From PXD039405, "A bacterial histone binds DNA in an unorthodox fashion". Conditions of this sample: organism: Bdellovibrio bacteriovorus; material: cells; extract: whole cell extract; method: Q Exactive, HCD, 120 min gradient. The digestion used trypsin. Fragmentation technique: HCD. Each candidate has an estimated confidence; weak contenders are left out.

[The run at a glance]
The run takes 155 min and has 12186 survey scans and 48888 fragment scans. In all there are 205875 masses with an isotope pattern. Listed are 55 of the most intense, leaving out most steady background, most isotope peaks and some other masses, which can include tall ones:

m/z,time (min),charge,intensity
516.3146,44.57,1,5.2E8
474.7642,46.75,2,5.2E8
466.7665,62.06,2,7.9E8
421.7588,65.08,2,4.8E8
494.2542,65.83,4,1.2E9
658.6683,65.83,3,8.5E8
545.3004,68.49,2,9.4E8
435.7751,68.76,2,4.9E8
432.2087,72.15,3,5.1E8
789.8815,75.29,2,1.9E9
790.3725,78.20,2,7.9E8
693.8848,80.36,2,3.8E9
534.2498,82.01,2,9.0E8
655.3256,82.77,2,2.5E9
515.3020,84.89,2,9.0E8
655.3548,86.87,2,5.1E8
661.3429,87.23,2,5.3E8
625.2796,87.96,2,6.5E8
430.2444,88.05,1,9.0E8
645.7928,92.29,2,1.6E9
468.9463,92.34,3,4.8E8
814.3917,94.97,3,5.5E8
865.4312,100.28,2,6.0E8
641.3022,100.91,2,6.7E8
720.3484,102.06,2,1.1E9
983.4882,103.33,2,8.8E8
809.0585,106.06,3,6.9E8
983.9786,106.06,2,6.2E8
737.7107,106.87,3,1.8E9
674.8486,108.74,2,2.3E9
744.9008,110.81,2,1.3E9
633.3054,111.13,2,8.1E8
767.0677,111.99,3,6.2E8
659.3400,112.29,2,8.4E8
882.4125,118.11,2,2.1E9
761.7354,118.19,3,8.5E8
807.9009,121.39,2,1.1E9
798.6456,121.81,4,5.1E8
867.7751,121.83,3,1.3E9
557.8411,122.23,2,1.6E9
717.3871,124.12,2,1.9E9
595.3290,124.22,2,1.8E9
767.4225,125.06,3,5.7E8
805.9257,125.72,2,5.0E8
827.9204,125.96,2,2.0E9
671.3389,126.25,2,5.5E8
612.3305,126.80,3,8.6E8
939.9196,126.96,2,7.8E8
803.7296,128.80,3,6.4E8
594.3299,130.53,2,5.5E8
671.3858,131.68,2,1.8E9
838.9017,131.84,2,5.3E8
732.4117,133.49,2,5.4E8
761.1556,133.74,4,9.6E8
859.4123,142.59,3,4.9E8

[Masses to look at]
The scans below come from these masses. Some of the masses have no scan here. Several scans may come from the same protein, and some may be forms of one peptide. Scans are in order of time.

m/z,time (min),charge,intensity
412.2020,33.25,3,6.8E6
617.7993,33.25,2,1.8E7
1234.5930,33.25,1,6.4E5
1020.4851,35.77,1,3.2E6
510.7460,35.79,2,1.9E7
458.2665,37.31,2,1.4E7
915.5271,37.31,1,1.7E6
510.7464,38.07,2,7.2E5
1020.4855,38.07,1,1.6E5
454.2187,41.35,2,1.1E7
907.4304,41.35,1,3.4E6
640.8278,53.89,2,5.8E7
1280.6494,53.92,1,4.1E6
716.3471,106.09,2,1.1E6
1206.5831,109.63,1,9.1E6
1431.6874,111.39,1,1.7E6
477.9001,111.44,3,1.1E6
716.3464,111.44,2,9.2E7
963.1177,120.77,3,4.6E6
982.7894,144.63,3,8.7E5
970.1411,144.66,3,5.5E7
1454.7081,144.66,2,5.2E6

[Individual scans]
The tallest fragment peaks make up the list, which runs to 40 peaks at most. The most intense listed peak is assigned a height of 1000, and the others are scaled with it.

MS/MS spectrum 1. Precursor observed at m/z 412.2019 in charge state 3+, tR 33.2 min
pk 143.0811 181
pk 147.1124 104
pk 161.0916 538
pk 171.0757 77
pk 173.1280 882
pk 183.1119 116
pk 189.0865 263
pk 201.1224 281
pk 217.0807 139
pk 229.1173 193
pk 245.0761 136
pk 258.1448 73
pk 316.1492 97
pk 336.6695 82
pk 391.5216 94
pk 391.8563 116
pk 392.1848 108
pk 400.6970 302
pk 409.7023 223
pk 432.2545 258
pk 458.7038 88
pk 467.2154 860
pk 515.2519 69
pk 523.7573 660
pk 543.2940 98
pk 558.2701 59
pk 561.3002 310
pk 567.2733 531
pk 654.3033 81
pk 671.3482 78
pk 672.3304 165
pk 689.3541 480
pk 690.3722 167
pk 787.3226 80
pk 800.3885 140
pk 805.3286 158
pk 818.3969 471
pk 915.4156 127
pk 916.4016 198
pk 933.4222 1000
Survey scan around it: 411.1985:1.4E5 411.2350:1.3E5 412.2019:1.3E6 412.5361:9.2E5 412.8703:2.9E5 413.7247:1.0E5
Putative peptide: TSLDEQEREK
Chance of being right: 99%
Protein: Uncharacterized protein (Bd0161, Q6MRC7)
Matched peaks: 147.1124: y1, 432.2545: y3, 561.3002: y4, 689.3541: y5, 818.3969: y6, 409.7023: y6++, 933.4222: y7, 467.2154: y7++, 523.7573: y8++, 567.2733: y9++, 189.0865: b2, 258.1448: y2-H2O, 671.3482: y5-H2O, 672.3304: y5-NH3, 336.6695: y5-NH3++, 800.3885: y6-H2O, 400.6970: y6-H2O++, 915.4156: y7-H2O, 916.4016: y7-NH3, 458.7038: y7-NH3++, 558.2701: y9-H2O++, 171.0757: b2-H2O, 161.0916: a2, 173.1280: int(SL-CO), 183.1119: int(SL-H2O), 201.1224: int(SL), 217.0807: int(DE-CO), 229.1173: int(LD), 245.0761: int(DE), 316.1492: int(SLD)

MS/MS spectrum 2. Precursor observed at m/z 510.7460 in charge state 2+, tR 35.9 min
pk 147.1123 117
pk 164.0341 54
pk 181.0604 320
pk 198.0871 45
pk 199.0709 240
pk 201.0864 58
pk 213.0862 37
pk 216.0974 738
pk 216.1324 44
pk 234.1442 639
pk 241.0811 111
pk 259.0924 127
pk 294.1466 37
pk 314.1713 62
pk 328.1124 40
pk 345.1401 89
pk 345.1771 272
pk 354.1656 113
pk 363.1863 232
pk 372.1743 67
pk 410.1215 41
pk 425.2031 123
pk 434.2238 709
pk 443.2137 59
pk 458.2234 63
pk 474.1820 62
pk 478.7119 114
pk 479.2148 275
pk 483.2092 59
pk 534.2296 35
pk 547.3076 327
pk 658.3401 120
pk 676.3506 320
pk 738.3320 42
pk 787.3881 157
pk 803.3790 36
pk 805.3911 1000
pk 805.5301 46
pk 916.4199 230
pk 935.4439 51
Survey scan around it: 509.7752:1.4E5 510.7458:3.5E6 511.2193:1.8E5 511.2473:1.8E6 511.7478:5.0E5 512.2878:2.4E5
Putative peptide: SQEEIAESK
Chance of being right: 99%
Protein: Uncharacterized protein (Bd0161, Q6MRC7)
Matched peaks: 147.1123: y1, 234.1442: y2, 363.1863: y3, 434.2238: y4, 547.3076: y5, 676.3506: y6, 805.3911: y7, 216.0974: b2, 345.1401: b3, 474.1820: b4, 216.1324: y2-H2O, 345.1771: y3-H2O, 658.3401: y6-H2O, 787.3881: y7-H2O, 916.4199: y8-NH3, 458.2234: y8-H2O++, 198.0871: b2-H2O, 199.0709: b2-NH3, 328.1124: b3-NH3, 201.0864: int(AE), 241.0811: int(EE-H2O), 259.0924: int(EE), 314.1713: int(EIA), 354.1656: int(EEI-H2O), 372.1743: int(EEI), 443.2137: int(EEIA)

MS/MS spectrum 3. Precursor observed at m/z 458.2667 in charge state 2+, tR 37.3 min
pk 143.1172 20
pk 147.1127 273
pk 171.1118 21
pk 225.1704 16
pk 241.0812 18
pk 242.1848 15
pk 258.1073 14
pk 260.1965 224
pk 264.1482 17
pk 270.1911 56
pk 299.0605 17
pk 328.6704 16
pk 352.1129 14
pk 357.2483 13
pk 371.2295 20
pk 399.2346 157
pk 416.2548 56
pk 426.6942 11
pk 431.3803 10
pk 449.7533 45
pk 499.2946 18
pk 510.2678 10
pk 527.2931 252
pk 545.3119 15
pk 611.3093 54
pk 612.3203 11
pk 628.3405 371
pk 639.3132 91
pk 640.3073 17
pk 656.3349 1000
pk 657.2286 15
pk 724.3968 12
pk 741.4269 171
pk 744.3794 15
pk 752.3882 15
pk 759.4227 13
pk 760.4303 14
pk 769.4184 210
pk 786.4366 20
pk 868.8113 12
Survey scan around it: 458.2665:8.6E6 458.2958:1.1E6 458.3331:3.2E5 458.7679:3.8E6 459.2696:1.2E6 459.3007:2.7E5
Putative peptide: RLEQEIK
Chance of being right: 99%
Protein: Uncharacterized protein (Bd0161, Q6MRC7)
Matched peaks: 147.1127: y1, 260.1965: y2, 759.4227: y6, 270.1911: b2, 399.2346: b3, 527.2931: b4, 264.1482: b4++, 656.3349: b5, 328.6704: b5++, 769.4184: b6, 242.1848: y2-H2O, 371.2295: y3-H2O, 510.2678: b4-NH3, 639.3132: b5-NH3, 752.3882: b6-NH3, 499.2946: a4, 628.3405: a5, 741.4269: a6, 449.7533: precursor-NH3++, 258.1073: int(EQ)

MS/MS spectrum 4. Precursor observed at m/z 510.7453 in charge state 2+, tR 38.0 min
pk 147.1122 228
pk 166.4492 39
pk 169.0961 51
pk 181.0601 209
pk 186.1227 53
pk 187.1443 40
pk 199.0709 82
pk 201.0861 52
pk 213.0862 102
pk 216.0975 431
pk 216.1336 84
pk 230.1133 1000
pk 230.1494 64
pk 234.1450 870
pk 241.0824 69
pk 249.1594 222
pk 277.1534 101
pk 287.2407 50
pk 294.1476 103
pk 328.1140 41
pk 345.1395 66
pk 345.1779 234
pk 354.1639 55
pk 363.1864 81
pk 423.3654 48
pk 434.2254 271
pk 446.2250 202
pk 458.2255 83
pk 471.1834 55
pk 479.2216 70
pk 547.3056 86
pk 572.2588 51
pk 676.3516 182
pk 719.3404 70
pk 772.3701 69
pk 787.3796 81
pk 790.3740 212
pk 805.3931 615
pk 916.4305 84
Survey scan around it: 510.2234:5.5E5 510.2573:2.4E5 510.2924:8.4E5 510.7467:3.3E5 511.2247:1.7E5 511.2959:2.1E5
The same precursor as scan 2, but 2 min later. Shared peaks include that scan's b3, y1, y2, y3, y4, y5, y6 and y7.
Putative peptide: SQEEIAESK
Chance of being right: 99%
Protein: Uncharacterized protein (Bd0161, Q6MRC7)
Matched peaks: 147.1122: y1, 234.1450: y2, 363.1864: y3, 434.2254: y4, 547.3056: y5, 676.3516: y6, 805.3931: y7, 216.0975: b2, 345.1395: b3, 216.1336: y2-H2O, 345.1779: y3-H2O, 787.3796: y7-H2O, 916.4305: y8-NH3, 458.2255: y8-H2O++, 199.0709: b2-NH3, 328.1140: b3-NH3, 201.0861: int(AE)

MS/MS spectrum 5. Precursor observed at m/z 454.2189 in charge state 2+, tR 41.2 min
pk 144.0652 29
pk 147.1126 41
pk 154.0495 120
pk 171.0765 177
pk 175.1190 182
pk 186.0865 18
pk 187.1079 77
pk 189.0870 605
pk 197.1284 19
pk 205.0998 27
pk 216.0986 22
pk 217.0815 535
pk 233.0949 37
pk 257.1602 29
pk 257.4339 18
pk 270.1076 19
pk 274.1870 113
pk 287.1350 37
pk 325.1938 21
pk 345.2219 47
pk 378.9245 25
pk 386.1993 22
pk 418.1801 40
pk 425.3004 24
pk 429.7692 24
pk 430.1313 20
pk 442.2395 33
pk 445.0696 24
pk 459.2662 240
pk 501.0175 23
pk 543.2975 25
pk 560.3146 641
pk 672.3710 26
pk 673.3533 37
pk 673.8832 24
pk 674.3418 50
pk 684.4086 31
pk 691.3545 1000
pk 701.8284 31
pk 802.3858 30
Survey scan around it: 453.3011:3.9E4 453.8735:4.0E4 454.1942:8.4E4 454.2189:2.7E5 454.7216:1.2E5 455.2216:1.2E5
Putative peptide: SEMTNAVR
Chance of being right: 99%
Protein: Uncharacterized protein (Bd0161, Q6MRC7)
Matched peaks: 175.1190: y1, 274.1870: y2, 345.2219: y3, 459.2662: y4, 560.3146: y5, 691.3545: y6, 217.0815: b2, 257.1602: y2-NH3, 442.2395: y4-NH3, 802.3858: y7-H2O, 189.0870: a2, 186.0865: int(NA), 205.0998: int(MT-CO), 216.0986: int(TN), 233.0949: int(MT), 287.1350: int(TNA)

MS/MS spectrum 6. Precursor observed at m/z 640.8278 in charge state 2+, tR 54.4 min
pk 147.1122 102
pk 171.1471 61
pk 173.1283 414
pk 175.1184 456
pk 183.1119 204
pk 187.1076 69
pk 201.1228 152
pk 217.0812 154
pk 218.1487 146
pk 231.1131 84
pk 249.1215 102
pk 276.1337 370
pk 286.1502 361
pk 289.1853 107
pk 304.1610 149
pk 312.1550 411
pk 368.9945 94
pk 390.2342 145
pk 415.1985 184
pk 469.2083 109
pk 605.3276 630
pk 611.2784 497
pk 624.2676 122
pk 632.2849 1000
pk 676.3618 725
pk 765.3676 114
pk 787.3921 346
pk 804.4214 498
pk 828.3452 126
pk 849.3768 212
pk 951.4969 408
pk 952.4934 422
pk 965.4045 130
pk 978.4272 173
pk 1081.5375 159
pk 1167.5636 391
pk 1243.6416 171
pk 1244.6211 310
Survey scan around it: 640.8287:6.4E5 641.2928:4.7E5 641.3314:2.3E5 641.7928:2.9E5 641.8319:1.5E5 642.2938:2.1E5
Putative peptide: ISEFQASQTAAK
Chance of being right: 99%
Protein: Uncharacterized protein (Bd0161, Q6MRC7)
Matched peaks: 147.1122: y1, 218.1487: y2, 289.1853: y3, 390.2342: y4, 605.3276: y6, 676.3618: y7, 804.4214: y8, 951.4969: y9, 1167.5636: y11, 201.1228: b2, 787.3921: y8-NH3, 183.1119: b2-H2O, 312.1550: b3-H2O, 173.1283: a2, 217.0812: int(SE), 276.1337: int(FQ), 952.4934: y9 iso1

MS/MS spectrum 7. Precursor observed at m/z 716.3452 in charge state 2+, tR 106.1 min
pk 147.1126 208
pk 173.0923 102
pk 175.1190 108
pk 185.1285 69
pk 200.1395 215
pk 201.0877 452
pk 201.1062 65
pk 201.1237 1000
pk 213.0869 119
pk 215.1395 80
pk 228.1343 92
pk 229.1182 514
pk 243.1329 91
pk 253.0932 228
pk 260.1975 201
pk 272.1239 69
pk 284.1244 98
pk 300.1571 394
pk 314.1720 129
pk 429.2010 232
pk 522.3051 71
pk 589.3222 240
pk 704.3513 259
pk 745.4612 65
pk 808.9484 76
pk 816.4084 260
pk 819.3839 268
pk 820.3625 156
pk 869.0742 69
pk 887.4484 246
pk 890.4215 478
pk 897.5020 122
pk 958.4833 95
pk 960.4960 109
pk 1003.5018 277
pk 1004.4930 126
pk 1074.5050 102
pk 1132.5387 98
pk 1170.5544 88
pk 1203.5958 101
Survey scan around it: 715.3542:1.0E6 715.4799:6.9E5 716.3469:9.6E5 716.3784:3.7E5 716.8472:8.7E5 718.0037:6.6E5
Putative peptide: DIAELADDEAEIK
Chance of being right: 99%
Protein: Uncharacterized protein (Bd0161, Q6MRC7)
Matched peaks: 147.1126: y1, 260.1975: y2, 589.3222: y5, 704.3513: y6, 819.3839: y7, 890.4215: y8, 1003.5018: y9, 1132.5387: y10, 1203.5958: y11, 229.1182: b2, 300.1571: b3, 429.2010: b4, 201.1237: a2, 173.0923: int(AE-CO), 185.1285: int(IA), 201.0877: int(AE), 314.1720: int(IAE)

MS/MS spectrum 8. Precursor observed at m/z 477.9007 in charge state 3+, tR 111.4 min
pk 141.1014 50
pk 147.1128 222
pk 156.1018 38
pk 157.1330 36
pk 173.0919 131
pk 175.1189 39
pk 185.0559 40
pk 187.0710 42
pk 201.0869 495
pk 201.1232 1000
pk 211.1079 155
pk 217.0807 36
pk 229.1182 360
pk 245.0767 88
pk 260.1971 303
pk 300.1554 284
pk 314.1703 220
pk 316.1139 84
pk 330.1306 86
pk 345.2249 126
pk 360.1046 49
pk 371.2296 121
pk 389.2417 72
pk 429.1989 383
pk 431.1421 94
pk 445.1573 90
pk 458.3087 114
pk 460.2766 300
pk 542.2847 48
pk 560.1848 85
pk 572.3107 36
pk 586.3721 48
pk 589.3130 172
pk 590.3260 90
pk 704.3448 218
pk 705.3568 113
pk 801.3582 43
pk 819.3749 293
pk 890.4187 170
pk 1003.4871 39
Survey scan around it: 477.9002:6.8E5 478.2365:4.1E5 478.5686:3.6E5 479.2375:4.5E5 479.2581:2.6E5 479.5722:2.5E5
Same neutral mass as scan 7, at another charge, but 5 min later. The peaks in common include that scan's b4, y1, y2, y5, y6, y7, y8 and y9.
Putative peptide: DIAELADDEAEIK
Chance of being right: 99%
Protein: Uncharacterized protein (Bd0161, Q6MRC7)
Matched peaks: 147.1128: y1, 260.1971: y2, 389.2417: y3, 460.2766: y4, 589.3130: y5, 704.3448: y6, 819.3749: y7, 890.4187: y8, 1003.4871: y9, 229.1182: b2, 300.1554: b3, 429.1989: b4, 542.2847: b5, 371.2296: y3-H2O, 801.3582: y7-H2O, 211.1079: b2-H2O, 201.1232: a2, 173.0919: int(AE-CO), 187.0710: int(AD), 201.0869: int(AE), 217.0807: int(DE-CO), 245.0767: int(DE), 314.1703: int(IAE), 316.1139: int(DEA), 330.1306: int(EAE), 360.1046: int(DDE), 431.1421: int(ADDE), 445.1573: int(DEAE)

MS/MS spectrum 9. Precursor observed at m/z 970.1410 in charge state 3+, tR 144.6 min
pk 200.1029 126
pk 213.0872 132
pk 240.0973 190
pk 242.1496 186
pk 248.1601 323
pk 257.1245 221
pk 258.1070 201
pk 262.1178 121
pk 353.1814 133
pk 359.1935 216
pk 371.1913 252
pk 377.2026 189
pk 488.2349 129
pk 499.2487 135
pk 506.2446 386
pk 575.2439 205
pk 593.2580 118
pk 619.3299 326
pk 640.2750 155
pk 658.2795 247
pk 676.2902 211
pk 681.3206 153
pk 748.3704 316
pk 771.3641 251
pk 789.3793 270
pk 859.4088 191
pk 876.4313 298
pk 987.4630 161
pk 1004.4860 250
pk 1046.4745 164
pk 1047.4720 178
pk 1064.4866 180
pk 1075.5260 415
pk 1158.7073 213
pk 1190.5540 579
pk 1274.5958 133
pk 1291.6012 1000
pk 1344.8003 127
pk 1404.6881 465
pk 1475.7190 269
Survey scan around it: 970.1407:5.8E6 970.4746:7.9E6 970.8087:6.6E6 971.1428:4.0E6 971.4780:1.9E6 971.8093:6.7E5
Putative peptide: ETFNTTIQELQQALTDAQQELEETK
Chance of being right: 99%
Protein: Uncharacterized protein (Bd0161, Q6MRC7)
Matched peaks: 248.1601: y2, 377.2026: y3, 506.2446: y4, 619.3299: y5, 748.3704: y6, 876.4313: y7, 1004.4860: y8, 1075.5260: y9, 1190.5540: y10, 1291.6012: y11, 1404.6881: y12, 1475.7190: y13, 593.2580: b5, 1064.4866: b9, 359.1935: y3-H2O, 488.2349: y4-H2O, 859.4088: y7-NH3, 987.4630: y8-NH3, 213.0872: b2-H2O, 575.2439: b5-H2O, 676.2902: b6-H2O, 789.3793: b7-H2O, 1046.4745: b9-H2O, 200.1029: int(QA), 240.0973: int(QE-H2O), 242.1496: int(IQ), 257.1245: int(QQ), 258.1070: int(QE), 262.1178: int(FN), 353.1814: int(IQE-H2O), 371.1913: int(IQE), 499.2487: int(QELQ), 1047.4720: b9-H2O iso1

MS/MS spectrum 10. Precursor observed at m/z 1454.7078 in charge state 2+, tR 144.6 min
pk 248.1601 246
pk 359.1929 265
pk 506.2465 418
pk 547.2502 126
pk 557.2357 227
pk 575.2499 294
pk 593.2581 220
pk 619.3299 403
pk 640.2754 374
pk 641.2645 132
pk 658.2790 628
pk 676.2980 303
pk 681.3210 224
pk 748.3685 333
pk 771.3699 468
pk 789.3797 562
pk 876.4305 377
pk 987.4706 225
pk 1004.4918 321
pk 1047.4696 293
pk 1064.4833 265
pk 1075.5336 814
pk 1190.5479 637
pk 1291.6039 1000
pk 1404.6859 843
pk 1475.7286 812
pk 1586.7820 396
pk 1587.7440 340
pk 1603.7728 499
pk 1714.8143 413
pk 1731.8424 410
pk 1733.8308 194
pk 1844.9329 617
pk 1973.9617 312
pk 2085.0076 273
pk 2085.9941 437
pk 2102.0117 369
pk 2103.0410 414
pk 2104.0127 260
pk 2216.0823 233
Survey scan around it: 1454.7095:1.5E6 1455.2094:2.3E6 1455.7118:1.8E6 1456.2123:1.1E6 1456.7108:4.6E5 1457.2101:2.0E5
Same neutral mass as scan 9, at another charge and at about the same time. The peaks in common include scan 9's y6, y7, y8, y9, y10, y11, y12 and y13.
Putative peptide: ETFNTTIQELQQALTDAQQELEETK
Chance of being right: 99%
Protein: Uncharacterized protein (Bd0161, Q6MRC7)
Matched peaks: 248.1601: y2, 506.2465: y4, 619.3299: y5, 748.3685: y6, 876.4305: y7, 1004.4918: y8, 1075.5336: y9, 1190.5479: y10, 1291.6039: y11, 1404.6859: y12, 1475.7286: y13, 1603.7728: y14, 1731.8424: y15, 1844.9329: y16, 1973.9617: y17, 987.4706: y17++, 2102.0117: y18, 593.2581: b5, 1064.4833: b9, 359.1929: y3-H2O, 1714.8143: y15-NH3, 2085.0076: y18-NH3, 575.2499: b5-H2O, 676.2980: b6-H2O, 789.3797: b7-H2O, 1047.4696: b9-NH3, 2085.9941: y18-NH3 iso1

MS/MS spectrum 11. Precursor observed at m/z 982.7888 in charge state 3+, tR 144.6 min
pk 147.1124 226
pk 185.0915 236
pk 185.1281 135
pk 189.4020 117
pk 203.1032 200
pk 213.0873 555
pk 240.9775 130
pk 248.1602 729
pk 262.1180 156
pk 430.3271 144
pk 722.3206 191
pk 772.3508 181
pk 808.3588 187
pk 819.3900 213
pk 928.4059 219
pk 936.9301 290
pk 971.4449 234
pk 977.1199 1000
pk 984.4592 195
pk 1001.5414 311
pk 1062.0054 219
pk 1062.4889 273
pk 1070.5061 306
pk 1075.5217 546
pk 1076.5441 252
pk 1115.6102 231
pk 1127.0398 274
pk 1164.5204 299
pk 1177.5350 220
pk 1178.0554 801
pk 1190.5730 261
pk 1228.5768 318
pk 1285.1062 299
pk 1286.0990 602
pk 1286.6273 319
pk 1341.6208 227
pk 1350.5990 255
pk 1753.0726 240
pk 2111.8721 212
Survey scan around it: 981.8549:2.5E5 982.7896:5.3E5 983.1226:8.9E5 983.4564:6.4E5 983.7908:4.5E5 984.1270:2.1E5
Putative peptide: ETFNTTIQELQQALTDAQQELEETK with a calcium ion in place of two protons (+37.947 Da) (unlocalised)
Chance of being right: 40%
Also possible: other (prob. 60%)
Protein: Uncharacterized protein (Bd0161, Q6MRC7), if the peptide is right
Matched peaks: 147.1124: y1, 248.1602: y2, 1075.5217: y9, 1190.5730: y10, 1070.5061: y18++, 1127.0398: y19++, 1177.5350: y20++, 1285.1062: y22++, 213.0873: b2-H2O, 203.1032: a2, 977.1199: precursor-NH3+++

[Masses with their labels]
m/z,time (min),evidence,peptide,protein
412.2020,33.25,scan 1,TSLDEQEREK,Uncharacterized protein (Q6MRC7)
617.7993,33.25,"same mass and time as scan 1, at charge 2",TSLDEQEREK,Uncharacterized protein (Q6MRC7)
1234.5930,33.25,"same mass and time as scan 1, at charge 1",TSLDEQEREK,Uncharacterized protein (Q6MRC7)
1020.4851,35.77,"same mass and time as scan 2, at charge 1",SQEEIAESK,Uncharacterized protein (Q6MRC7)
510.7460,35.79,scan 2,SQEEIAESK,Uncharacterized protein (Q6MRC7)
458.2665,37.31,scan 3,RLEQEIK,Uncharacterized protein (Q6MRC7)
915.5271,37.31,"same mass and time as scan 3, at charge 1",RLEQEIK,Uncharacterized protein (Q6MRC7)
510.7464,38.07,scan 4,SQEEIAESK,Uncharacterized protein (Q6MRC7)
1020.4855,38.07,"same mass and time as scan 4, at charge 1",SQEEIAESK,Uncharacterized protein (Q6MRC7)
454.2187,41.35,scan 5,SEMTNAVR,Uncharacterized protein (Q6MRC7)
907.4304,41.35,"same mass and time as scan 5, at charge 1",SEMTNAVR,Uncharacterized protein (Q6MRC7)
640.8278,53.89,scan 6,ISEFQASQTAAK,Uncharacterized protein (Q6MRC7)
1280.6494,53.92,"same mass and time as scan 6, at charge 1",ISEFQASQTAAK,Uncharacterized protein (Q6MRC7)
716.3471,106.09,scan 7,DIAELADDEAEIK,Uncharacterized protein (Q6MRC7)
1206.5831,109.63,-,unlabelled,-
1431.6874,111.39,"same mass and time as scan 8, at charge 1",DIAELADDEAEIK,Uncharacterized protein (Q6MRC7)
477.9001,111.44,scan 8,DIAELADDEAEIK,Uncharacterized protein (Q6MRC7)
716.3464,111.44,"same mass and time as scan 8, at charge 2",DIAELADDEAEIK,Uncharacterized protein (Q6MRC7)
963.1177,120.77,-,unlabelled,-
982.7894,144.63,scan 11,ETFNTTIQELQQALTDAQQELEETK with a calcium ion in place of two protons (+37.947 Da); the site is not settled (only a guess),"Uncharacterized protein (Q6MRC7), if the peptide is right"
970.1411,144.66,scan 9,ETFNTTIQELQQALTDAQQELEETK,Uncharacterized protein (Q6MRC7)
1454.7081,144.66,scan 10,ETFNTTIQELQQALTDAQQELEETK,Uncharacterized protein (Q6MRC7)

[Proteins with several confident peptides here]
- Scans 1, 2, 3, 4, 5, 6, 7, 8, 9 and 10: 7 peptides of Uncharacterized protein (Bd0161, Q6MRC7). These scans cover residues 63-71, 158-164, 169-228 and 243-250 of its 485 residues. Scan 11 may belong here too.